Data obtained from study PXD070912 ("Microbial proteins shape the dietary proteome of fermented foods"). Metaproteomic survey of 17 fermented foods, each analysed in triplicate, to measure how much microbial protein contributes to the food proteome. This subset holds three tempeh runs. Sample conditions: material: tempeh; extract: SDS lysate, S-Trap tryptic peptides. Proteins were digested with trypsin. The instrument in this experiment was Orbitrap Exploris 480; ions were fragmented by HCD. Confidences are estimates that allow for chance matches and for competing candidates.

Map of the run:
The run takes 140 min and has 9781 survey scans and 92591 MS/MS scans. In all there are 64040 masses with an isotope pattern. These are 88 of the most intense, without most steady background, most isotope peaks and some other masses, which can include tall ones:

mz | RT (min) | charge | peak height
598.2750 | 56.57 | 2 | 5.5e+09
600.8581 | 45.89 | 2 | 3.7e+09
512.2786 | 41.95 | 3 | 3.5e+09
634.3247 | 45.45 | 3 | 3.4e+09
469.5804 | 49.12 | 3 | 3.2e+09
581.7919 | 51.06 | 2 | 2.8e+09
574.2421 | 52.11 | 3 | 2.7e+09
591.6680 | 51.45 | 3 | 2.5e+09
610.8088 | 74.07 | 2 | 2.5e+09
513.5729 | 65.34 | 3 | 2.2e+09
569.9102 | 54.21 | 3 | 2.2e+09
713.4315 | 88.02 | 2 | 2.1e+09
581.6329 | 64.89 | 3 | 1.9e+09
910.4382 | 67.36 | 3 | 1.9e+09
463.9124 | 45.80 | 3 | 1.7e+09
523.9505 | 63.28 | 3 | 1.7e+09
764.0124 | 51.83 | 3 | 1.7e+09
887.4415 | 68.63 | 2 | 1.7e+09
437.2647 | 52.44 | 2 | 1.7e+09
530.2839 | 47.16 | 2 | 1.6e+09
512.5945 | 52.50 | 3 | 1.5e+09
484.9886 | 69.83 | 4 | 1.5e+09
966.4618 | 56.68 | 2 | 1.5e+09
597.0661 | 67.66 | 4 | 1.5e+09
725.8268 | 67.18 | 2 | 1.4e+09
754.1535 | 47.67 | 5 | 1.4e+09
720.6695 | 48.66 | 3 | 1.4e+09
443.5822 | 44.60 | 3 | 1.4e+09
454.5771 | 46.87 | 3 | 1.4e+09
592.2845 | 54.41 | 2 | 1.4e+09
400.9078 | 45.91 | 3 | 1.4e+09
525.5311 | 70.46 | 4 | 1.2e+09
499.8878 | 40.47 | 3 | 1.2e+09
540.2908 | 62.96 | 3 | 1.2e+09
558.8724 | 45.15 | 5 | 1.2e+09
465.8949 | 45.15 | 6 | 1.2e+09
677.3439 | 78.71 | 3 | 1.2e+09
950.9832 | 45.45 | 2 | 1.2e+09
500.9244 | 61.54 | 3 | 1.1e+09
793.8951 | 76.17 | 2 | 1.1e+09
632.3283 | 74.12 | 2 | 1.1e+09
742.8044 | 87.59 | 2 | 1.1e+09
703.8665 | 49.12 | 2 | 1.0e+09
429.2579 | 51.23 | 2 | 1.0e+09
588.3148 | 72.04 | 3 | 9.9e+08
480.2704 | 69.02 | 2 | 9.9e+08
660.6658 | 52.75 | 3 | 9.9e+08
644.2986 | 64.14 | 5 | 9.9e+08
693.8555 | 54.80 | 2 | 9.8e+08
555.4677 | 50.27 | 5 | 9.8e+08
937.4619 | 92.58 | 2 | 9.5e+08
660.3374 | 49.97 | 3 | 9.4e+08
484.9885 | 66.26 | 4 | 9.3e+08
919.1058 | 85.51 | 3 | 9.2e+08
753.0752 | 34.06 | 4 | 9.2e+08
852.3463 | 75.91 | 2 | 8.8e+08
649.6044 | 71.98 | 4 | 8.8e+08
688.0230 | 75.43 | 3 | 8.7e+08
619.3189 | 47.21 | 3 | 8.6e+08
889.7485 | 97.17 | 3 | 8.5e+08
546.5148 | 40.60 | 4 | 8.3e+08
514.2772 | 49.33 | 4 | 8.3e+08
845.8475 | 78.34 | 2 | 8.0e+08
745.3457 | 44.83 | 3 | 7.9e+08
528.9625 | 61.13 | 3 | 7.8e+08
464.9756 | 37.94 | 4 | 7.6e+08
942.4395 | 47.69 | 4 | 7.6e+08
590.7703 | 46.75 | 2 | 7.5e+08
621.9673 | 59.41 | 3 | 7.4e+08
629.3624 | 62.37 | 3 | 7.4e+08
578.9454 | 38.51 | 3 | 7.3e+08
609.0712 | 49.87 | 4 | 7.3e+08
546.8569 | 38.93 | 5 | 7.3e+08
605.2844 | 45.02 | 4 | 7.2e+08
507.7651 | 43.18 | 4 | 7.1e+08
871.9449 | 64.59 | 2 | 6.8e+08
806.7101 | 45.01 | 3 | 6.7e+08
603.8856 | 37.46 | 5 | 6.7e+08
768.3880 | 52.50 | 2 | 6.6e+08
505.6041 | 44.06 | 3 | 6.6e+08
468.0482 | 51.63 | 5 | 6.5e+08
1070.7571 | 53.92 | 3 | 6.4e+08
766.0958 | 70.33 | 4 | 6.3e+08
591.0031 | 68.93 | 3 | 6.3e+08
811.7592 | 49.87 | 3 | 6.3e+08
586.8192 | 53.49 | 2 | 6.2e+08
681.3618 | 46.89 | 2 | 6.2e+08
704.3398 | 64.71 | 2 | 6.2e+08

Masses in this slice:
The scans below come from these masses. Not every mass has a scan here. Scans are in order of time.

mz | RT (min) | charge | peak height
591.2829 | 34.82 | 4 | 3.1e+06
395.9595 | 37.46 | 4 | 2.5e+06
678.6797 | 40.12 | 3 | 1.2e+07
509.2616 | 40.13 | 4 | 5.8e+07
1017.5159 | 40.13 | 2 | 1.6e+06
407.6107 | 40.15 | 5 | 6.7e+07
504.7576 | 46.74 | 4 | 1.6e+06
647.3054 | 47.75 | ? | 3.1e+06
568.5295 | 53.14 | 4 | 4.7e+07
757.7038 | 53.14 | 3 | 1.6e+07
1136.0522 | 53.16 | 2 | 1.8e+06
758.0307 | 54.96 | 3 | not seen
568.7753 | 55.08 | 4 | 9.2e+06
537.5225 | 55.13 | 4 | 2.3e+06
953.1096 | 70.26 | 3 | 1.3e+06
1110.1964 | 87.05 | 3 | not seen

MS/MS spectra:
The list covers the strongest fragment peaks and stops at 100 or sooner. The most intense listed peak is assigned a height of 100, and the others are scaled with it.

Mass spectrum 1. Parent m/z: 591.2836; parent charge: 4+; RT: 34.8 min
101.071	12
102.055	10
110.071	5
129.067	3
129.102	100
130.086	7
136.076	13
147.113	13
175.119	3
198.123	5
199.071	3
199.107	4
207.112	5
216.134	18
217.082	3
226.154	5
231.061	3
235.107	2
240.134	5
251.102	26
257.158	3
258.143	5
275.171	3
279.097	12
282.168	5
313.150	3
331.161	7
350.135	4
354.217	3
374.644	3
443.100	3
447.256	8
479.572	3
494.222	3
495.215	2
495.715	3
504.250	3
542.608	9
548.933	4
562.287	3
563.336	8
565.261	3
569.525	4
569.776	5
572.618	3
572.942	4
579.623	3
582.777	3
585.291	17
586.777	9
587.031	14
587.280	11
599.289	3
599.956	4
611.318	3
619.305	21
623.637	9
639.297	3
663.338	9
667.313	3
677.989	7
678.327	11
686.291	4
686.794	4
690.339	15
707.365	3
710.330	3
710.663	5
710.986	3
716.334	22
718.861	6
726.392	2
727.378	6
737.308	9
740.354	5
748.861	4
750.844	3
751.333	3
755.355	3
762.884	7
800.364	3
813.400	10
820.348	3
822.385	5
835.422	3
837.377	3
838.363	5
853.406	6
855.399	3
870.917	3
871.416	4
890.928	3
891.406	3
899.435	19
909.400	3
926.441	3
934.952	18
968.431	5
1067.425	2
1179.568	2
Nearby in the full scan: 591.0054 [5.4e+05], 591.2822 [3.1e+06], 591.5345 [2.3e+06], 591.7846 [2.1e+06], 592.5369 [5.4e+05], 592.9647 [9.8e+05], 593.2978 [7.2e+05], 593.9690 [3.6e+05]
Marked peaks:
147.113: y1
275.171: y2
447.256: y4
562.287: y5
619.305: y6
690.339: y7
853.406: y8
968.431: y9
599.289: y11^2
663.338: y12^2
762.884: y14^2
813.400: y15^2
542.608: y15^3
870.917: y16^2
899.435: y17^2
599.956: y17^3
934.952: y18^2
623.637: y18^3
677.989: y19^3
716.334: y20^3
569.525: y21^4
216.134: b2
331.161: b3
494.222: b4
565.261: b5
737.308: b7
838.363: b8
909.400: b9
755.355: b14^2
639.297: b18^3
129.102: y1-18
130.086: y1-17
257.158: y2-18
258.143: y2-17
1179.568: y11-18
718.861: y13-17^2
890.928: y17-17^2
926.441: y18-17^2
198.123: b2-18
199.107: b2-17
313.150: b3-18
820.348: b8-18
586.777: parent-18^4
587.031: parent-17^4
129.067: internal-AG
199.071: internal-DT-18
207.112: internal-YA-28
217.082: internal-DT
235.107: internal-YA
251.102: internal-DY-28
279.097: internal-DY
350.135: internal-DYA
101.071: Q immonium
136.076: Y immonium
569.776: y21^4+i
587.280: parent-17^4+i
678.327: y19^3+i
871.416: y16^2+i
Best hit: SKDYAGDTAQKTKDYAGDTAQK
How sure: 99%

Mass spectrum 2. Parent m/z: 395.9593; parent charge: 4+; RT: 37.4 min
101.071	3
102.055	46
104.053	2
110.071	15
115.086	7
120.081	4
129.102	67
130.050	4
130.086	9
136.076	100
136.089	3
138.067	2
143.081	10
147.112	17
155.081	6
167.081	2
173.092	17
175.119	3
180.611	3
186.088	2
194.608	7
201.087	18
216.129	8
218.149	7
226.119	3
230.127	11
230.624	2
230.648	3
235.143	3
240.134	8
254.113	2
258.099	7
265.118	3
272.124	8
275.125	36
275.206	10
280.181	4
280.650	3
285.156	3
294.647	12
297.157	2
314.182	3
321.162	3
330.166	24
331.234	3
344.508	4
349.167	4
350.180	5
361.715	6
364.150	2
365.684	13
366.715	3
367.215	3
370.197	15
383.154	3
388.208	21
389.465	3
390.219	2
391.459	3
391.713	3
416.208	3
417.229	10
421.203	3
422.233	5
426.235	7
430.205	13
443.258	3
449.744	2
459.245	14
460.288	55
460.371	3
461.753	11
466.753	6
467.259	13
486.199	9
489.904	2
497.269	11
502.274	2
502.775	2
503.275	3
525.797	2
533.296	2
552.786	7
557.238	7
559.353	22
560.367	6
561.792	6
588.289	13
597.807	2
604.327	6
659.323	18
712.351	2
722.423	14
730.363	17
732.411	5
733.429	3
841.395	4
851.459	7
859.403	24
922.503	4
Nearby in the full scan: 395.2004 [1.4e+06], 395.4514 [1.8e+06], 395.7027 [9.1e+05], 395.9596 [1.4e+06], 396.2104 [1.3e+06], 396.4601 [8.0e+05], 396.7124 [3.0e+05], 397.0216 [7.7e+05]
Marked peaks: no assignments
Best hit: no peptide assigned

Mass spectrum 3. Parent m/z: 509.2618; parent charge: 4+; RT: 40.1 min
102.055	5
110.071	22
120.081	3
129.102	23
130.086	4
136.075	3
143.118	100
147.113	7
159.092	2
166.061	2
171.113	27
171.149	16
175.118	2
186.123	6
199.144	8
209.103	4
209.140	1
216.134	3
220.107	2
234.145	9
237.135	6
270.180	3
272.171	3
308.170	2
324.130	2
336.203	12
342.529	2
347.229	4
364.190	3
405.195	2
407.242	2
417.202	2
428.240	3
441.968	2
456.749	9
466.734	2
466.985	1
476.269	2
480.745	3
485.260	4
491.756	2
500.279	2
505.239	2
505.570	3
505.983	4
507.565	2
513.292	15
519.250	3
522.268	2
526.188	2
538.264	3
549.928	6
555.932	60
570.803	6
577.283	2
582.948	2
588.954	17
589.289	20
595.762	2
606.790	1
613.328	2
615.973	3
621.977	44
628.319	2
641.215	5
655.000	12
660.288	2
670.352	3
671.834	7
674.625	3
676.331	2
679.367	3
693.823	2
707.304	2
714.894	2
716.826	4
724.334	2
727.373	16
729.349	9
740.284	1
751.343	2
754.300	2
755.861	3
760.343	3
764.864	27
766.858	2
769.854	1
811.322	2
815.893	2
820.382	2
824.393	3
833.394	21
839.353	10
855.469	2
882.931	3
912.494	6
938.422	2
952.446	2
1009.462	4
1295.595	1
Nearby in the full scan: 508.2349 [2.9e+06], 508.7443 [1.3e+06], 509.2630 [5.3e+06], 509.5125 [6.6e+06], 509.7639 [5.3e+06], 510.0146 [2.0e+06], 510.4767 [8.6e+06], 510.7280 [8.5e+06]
Marked peaks:
147.113: y1
234.145: y2
347.229: y3
476.269: y4
613.328: y5
670.352: y6
727.373: y7
364.190: y7^2
855.469: y8
428.240: y8^2
912.494: y9
456.749: y9^2
513.292: y10^2
342.529: y10^3
570.803: y11^2
628.319: y12^2
671.834: y13^2
729.349: y14^2
764.864: y15^2
833.394: y16^2
555.932: y16^3
882.931: y17^2
588.954: y17^3
441.968: y17^4
621.977: y18^3
466.734: y18^4
655.000: y19^3
171.113: b2
270.180: b3
1009.462: b10
129.102: y1-18
130.086: y1-17
216.134: y2-18
755.861: y15-18^2
824.393: y16-18^2
143.118: a2
171.149: internal-VV-28
186.123: internal-GK
199.144: internal-VV
209.103: internal-HA
209.140: internal-VH-28
237.135: internal-VH
308.170: internal-VHA
324.130: internal-HAD
336.203: internal-VVH
407.242: internal-VVHA
102.055: E immonium
110.071: H immonium
466.985: y18^4+i
589.289: y17^3+i
Best hit: AVVVHADSDDLGKGGHELSK
How sure: 99%

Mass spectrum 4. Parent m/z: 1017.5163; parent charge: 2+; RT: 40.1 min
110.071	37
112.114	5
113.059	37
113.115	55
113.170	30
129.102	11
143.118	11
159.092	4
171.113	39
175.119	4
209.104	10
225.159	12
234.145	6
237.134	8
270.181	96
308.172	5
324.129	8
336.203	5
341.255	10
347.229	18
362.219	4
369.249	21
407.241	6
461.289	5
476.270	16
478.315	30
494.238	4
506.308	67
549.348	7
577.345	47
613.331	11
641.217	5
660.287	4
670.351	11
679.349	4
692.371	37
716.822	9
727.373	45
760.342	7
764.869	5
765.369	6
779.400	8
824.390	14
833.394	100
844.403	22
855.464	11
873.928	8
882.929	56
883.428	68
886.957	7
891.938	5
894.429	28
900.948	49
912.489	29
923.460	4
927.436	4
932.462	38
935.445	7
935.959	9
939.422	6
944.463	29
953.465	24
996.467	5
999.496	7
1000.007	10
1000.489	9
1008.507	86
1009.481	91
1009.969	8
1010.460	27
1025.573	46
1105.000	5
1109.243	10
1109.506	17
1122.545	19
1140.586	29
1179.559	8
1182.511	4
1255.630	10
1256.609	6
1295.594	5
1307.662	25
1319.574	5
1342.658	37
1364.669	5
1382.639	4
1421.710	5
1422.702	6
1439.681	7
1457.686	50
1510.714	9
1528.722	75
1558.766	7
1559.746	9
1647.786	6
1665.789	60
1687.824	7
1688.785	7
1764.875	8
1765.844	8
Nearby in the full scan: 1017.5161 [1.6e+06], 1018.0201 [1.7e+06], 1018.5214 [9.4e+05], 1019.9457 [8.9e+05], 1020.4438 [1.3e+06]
Same neutral mass as scan 3, at another charge and at about the same time. The peaks in common include scan 3's y5, y6, y7, y8, y9, y15^2, y16^2 and y17^2.
Marked peaks:
234.145: y2
347.229: y3
476.270: y4
613.331: y5
670.351: y6
727.373: y7
855.464: y8
912.489: y9
1025.573: y10
1255.630: y12
1342.658: y13
1457.686: y14
1528.722: y15
764.869: y15^2
1665.789: y16
833.394: y16^2
882.929: y17^2
932.462: y18^2
171.113: b2
270.181: b3
369.249: b4
506.308: b5
577.345: b6
692.371: b7
779.400: b8
894.429: b9
1122.545: b11
1179.559: b12
1307.662: b13
1364.669: b14
1421.710: b15
1558.766: b16
844.403: b17^2
900.948: b18^2
944.463: b19^2
129.102: y1-18
1439.681: y14-18
1510.714: y15-18
1647.786: y16-18
824.390: y16-18^2
873.928: y17-18^2
923.460: y18-18^2
891.938: b18-18^2
935.959: b19-17^2
143.118: a2
341.255: a4
478.315: a5
549.348: a6
1008.507: parent-18^2
209.104: internal-HA
237.134: internal-VH
308.172: internal-VHA
324.129: internal-HAD
336.203: internal-VVH
407.241: internal-VVHA
110.071: H immonium
765.369: y15^2+i
883.428: y17^2+i
1422.702: b15+i
Best hit: AVVVHADSDDLGKGGHELSK
How sure: 99%

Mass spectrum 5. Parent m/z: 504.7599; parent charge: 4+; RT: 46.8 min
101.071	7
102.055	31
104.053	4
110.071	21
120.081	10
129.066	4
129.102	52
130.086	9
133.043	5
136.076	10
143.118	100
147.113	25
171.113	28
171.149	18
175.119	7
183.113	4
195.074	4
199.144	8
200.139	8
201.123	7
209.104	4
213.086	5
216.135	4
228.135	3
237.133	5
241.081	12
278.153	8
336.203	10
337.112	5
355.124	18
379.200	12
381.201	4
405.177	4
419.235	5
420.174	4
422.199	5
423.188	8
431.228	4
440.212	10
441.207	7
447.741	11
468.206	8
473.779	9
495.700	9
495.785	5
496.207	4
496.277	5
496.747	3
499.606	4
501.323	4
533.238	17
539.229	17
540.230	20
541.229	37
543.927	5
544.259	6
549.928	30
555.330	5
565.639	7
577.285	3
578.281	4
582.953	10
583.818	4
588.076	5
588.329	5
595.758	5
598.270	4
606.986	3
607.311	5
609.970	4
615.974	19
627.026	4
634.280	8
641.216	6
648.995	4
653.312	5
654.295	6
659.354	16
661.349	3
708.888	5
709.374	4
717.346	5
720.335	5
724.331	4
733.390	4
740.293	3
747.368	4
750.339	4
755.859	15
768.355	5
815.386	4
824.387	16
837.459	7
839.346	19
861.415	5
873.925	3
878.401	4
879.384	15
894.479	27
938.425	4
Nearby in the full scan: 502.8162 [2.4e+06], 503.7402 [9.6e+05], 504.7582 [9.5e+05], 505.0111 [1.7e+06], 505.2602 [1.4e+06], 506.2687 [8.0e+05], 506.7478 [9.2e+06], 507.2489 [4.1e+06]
Compared with scan 4, the neutral mass is about 18.01 Da lighter. Recurring here: that scan's b2. Shifted by that mass, divided by the ion's charge: that scan's y2 to 216.135, y8 to 837.459, y9 to 894.479, y15^2 to 755.859, y16^2 to 824.387.
Marked peaks:
147.113: y1
216.135: y2
837.459: y8
419.235: y8^2
894.479: y9
447.741: y9^2
720.335: y14^2
755.859: y15^2
824.387: y16^2
549.928: y16^3
873.925: y17^2
582.953: y17^3
615.974: y18^3
648.995: y19^3
171.113: b2
129.102: y1-18
130.086: y1-17
815.386: y16-18^2
381.201: b8-18^2
143.118: a2
336.203: internal-VVH
102.055: E immonium
110.071: H immonium
Best hit: AVVVHADSDDLGKGGHELS(-18.01)K
How sure: 60%
Competing matches: AVVVHADSDDLGKGGHE(-18.01)LSK, probability 25%; anything else, probability 15%
Too few site-determining ions to place the modification firmly.

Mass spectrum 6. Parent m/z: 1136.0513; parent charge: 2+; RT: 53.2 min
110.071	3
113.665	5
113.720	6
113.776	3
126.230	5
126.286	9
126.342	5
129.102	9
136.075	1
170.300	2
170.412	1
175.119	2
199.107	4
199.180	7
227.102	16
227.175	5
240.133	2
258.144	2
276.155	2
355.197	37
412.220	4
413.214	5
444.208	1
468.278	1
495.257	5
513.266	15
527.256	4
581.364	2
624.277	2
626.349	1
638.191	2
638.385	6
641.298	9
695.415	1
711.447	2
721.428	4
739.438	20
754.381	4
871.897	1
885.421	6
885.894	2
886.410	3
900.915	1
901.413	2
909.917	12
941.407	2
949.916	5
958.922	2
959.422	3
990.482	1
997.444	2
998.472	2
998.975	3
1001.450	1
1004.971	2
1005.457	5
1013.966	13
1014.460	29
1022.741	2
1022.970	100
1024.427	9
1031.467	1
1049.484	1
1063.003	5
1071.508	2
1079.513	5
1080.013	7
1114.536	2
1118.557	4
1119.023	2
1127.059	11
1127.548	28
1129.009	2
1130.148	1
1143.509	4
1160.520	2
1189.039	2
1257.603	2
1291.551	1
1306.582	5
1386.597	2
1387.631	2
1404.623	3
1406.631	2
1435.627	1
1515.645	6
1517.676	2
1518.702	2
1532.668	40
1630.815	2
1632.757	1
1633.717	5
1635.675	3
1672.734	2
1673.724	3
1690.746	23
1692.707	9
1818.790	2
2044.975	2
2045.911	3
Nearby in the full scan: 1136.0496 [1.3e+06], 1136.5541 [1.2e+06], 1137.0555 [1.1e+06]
Marked peaks:
276.155: y2
413.214: y3
527.256: y4
641.298: y5
754.381: y6
885.421: y7
1014.460: y8
1143.509: y9
1306.582: y10
1435.627: y11
1532.668: y12
1633.717: y13
1690.746: y14
909.917: y15^2
1022.970: y17^2
1079.513: y18^2
227.175: b2
581.364: b5
638.385: b6
739.438: b7
1630.815: b14
998.472: b17^2
1063.003: b18^2
129.102: y1-18
258.144: y2-18
624.277: y5-17
997.444: y8-17
1515.645: y12-17
1672.734: y14-18
1673.724: y14-17
900.915: y15-18^2
901.413: y15-17^2
1013.966: y17-18^2
721.428: b7-18
199.180: a2
1127.059: parent-18^2
1127.548: parent-17^2
199.107: internal-TP
227.102: internal-PE
355.197: internal-PEK
412.220: internal-PEKG
468.278: internal-LPEK
513.266: internal-PEKGT
110.071: H immonium
136.075: Y immonium
998.975: b17^2+i
1080.013: y18^2+i
Best hit: LLPEKGTPEYEEMINNHEK
How sure: 99%

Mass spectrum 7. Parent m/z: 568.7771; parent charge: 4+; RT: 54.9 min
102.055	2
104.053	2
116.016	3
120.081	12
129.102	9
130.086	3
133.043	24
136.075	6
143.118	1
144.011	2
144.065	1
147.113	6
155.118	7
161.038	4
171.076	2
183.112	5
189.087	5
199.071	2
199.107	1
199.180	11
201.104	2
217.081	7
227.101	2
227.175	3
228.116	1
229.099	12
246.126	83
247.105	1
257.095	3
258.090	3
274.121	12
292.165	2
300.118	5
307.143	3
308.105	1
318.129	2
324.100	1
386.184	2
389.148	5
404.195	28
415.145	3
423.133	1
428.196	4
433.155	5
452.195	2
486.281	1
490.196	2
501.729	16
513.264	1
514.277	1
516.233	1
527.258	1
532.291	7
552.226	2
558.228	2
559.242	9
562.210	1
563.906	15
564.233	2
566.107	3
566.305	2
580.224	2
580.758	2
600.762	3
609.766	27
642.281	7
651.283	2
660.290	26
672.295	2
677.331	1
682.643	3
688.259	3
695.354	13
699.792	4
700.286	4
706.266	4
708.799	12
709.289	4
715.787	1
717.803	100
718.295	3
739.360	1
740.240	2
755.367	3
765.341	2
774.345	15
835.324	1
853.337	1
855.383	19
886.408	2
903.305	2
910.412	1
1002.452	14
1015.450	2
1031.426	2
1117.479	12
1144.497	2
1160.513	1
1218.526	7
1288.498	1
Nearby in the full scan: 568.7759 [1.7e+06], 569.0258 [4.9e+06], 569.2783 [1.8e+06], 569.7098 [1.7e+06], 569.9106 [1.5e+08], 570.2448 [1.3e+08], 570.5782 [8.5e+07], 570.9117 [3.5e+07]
Against scan 6, the neutral mass is about 0.99 Da heavier. Recurring here: scan 6's b2 and y4. Moved by the same mass: scan 6's y5 to 642.281, y6 to 755.367, y7 to 886.408, y8 to 1015.450, y9 to 1144.497.
Marked peaks:
147.113: y1
527.258: y4
642.281: y5
755.367: y6
886.408: y7
1015.450: y8
1144.497: y9
910.412: y15^2
682.643: y17^3
227.175: b2
129.102: y1-18
130.086: y1-17
564.233: y9-17^2
199.180: a2
102.055: E immonium
104.053: M immonium
136.075: Y immonium
Best hit: LLPEKGTPEYEEMIN(+0.98)NHEK
How sure: 85%
Competing matches: LLPEKGTPEYEEMINN(+0.98)HEK, probability 5%
Too few site-determining ions to place the modification firmly.

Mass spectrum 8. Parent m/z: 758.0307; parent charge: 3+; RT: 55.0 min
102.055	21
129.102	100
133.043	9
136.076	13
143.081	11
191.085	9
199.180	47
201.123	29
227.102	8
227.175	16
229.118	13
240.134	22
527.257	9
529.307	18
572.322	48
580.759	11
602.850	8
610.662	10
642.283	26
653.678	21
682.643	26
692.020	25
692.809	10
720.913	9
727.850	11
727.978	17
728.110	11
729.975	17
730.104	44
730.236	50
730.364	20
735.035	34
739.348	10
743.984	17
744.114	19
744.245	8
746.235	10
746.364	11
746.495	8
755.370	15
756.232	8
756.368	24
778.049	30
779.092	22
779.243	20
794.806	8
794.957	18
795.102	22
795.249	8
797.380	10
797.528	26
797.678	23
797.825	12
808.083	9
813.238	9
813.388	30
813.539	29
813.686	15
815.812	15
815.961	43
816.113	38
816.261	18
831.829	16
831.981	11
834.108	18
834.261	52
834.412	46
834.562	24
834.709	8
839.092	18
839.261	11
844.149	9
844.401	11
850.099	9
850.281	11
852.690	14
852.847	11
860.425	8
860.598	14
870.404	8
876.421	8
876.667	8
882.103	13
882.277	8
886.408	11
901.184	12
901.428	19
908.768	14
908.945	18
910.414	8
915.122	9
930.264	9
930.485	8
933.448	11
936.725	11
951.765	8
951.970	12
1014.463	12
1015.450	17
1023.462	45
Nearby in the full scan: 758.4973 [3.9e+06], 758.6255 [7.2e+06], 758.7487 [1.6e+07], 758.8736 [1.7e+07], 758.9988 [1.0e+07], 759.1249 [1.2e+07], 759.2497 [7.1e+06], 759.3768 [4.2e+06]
The same neutral mass as scan 7, at another charge and at about the same time. Shared peaks include scan 7's b2, y4, y5, y6, y7, y8, y15^2 and y17^3.
Marked peaks:
527.257: y4
642.283: y5
755.370: y6
886.408: y7
1015.450: y8
910.414: y15^2
1023.462: y17^2
682.643: y17^3
227.175: b2
129.102: y1-18
1014.463: y17-18^2
199.180: a2
102.055: E immonium
136.076: Y immonium
Best hit: LLPEKGTPEYEEMIN(+0.98)NHEK
How sure: 85%
Competing matches: anything else, probability 15%

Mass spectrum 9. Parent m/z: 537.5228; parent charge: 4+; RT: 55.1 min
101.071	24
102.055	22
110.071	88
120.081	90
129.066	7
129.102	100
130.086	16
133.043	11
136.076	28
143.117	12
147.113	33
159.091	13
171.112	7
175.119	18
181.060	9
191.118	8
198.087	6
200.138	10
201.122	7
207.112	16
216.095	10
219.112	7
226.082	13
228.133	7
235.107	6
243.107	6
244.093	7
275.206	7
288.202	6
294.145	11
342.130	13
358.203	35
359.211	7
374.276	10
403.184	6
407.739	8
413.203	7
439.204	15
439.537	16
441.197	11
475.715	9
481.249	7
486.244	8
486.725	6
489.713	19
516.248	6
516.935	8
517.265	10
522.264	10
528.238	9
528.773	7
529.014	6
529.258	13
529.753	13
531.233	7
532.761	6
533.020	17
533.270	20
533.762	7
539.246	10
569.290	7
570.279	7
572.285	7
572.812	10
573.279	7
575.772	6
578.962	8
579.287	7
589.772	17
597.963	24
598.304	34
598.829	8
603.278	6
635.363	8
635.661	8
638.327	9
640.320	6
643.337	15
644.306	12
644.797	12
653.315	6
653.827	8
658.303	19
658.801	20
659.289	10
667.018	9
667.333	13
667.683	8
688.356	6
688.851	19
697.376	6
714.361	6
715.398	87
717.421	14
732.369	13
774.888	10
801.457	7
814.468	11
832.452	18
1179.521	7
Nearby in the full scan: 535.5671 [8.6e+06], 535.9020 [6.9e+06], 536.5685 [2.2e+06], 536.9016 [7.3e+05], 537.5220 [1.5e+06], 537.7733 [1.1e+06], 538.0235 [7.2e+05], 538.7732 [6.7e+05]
Marked peaks:
147.113: y1
275.206: y2
374.276: y3
715.398: y6
358.203: y6^2
814.468: y7
407.739: y7^2
774.888: y13^2
516.935: y13^3
578.962: y14^3
597.963: y15^3
635.661: y16^3
243.107: b2
129.102: y1-18
130.086: y1-17
697.376: y6-18
226.082: b2-17
403.184: b7-18^2
516.248: b9-18^2
1179.521: b10-17
589.772: b10-18^2
658.303: b11-18^2
658.801: b11-17^2
101.071: a1
533.020: parent-18^4
533.270: parent-17^4
143.117: internal-LG-28
171.112: internal-LG
200.138: internal-NL-28
228.133: internal-NL
342.130: internal-PED
441.197: internal-VPED
569.290: internal-PEDVK
102.055: E immonium
110.071: H immonium
120.081: F immonium
159.091: W immonium
517.265: y13^3+i
Best hit: QNLGWSHEPFHVPEDVKK
How sure: 99%

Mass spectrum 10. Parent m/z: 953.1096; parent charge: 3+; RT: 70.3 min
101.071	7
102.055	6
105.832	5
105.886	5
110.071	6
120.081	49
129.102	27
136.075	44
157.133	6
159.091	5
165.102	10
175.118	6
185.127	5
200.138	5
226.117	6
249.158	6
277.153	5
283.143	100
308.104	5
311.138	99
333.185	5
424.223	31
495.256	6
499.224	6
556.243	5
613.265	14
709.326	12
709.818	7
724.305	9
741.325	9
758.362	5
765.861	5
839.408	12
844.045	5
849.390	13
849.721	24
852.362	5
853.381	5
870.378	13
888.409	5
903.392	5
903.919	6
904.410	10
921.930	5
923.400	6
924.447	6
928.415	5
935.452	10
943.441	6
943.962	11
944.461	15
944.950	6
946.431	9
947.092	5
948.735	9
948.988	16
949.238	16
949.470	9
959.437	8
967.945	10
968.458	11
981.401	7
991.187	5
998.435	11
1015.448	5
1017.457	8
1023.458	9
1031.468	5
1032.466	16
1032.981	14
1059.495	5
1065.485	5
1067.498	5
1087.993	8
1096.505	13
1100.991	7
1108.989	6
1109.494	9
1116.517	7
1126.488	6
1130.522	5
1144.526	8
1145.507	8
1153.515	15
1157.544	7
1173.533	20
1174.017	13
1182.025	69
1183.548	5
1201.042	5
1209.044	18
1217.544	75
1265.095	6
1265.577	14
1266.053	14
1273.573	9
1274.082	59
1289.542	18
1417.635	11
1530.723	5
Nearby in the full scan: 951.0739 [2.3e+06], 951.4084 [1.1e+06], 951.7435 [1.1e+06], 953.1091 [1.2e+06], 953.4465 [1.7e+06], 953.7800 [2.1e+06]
Marked peaks:
499.224: y4
556.243: y5
613.265: y6
741.325: y7
870.378: y8
998.435: y9
1126.488: y10
1289.542: y11
1417.635: y12
709.326: y12^2
1530.723: y13
765.861: y13^2
839.408: y14^2
903.919: y15^2
967.945: y16^2
1032.466: y17^2
1096.505: y18^2
1153.515: y19^2
1182.025: y20^2
1217.544: y21^2
1274.082: y22^2
311.138: b2
424.223: b3
495.256: b4
724.305: y7-17
852.362: y8-18
981.401: y9-17
959.437: y16-17^2
1023.458: y17-18^2
1087.993: y18-17^2
1144.526: y19-18^2
1173.533: y20-17^2
1209.044: y21-17^2
1265.095: y22-18^2
1265.577: y22-17^2
921.930: b15-17^2
283.143: a2
947.092: parent-18^3
157.133: internal-LA-28
185.127: internal-LA
249.158: internal-YL-28
277.153: internal-YL
101.071: Q immonium
102.055: E immonium
110.071: H immonium
120.081: F immonium
136.075: Y immonium
Best hit: FYLAGNQEQEFLKYQQEQGGHQSQ
How sure: 99%

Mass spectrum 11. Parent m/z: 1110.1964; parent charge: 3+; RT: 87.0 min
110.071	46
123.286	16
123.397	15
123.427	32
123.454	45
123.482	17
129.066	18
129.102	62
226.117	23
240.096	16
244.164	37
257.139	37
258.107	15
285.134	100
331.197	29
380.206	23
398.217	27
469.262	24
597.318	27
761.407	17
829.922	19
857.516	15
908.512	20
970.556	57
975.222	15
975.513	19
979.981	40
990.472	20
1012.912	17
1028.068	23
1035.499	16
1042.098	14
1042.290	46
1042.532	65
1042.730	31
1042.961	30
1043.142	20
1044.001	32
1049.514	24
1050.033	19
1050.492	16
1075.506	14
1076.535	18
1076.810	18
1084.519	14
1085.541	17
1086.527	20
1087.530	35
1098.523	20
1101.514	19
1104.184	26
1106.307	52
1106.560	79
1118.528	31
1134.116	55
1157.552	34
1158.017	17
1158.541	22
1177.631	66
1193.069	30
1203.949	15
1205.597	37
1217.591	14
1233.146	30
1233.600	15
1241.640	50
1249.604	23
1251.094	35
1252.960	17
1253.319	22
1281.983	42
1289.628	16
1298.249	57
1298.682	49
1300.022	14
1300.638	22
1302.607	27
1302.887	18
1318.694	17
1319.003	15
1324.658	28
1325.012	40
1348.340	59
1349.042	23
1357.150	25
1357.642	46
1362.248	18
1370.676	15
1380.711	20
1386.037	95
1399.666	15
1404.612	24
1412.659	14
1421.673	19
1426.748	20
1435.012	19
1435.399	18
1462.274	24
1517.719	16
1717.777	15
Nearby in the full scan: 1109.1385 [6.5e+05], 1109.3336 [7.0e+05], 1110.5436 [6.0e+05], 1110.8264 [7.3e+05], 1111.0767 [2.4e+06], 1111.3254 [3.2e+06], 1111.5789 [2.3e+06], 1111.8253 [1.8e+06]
Marked peaks:
761.407: y7
990.472: y9
1118.528: y10
1217.591: y11
1049.514: y19^2
1157.552: y21^2
1193.069: y22^2
1249.604: y23^2
1357.642: y25^2
1421.673: y26^2
129.102: y1-18
1101.514: y10-17
1300.638: y12-18
1412.659: y26-18^2
1098.523: b11-17
1104.184: parent-17^3
Best hit: SNNGLQN(+0.98)TLATDGANKFDFTVQNDGEDVTLK via the M+1 peak
How sure: 55%
Competing matches: SNNGLQNTLATDGANKFDFTVQNDGEDVTLK via the M+2 peak, probability 15%; SNN(+0.98)GLQNTLATDGANKFDFTVQNDGEDVTLK via the M+1 peak, probability 10%; SN(+0.98)NGLQNTLATDGANKFDFTVQNDGEDVTLK via the M+1 peak, probability 5%; anything else, probability 15%
A deamidated peptide is hard to tell from a heavier isotope of the unmodified one.

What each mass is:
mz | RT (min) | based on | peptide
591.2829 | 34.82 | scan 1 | SKDYAGDTAQKTKDYAGDTAQK
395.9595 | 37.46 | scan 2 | no label
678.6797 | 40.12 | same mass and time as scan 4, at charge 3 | AVVVHADSDDLGKGGHELSK
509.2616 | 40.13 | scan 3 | AVVVHADSDDLGKGGHELSK
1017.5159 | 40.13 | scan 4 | AVVVHADSDDLGKGGHELSK
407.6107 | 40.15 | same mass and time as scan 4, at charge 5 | AVVVHADSDDLGKGGHELSK
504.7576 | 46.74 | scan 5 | AVVVHADSDDLGKGGHELS(-18.01)K (site uncertain)
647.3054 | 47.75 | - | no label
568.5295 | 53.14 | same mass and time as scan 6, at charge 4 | LLPEKGTPEYEEMINNHEK
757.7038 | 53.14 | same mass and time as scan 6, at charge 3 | LLPEKGTPEYEEMINNHEK
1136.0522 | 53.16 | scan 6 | LLPEKGTPEYEEMINNHEK
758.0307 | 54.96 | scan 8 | LLPEKGTPEYEEMIN(+0.98)NHEK
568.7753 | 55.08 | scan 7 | LLPEKGTPEYEEMIN(+0.98)NHEK (site uncertain)
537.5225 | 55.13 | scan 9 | QNLGWSHEPFHVPEDVKK
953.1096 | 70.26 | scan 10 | FYLAGNQEQEFLKYQQEQGGHQSQ
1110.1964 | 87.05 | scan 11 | SNNGLQN(+0.98)TLATDGANKFDFTVQNDGEDVTLK via the M+1 peak (uncertain)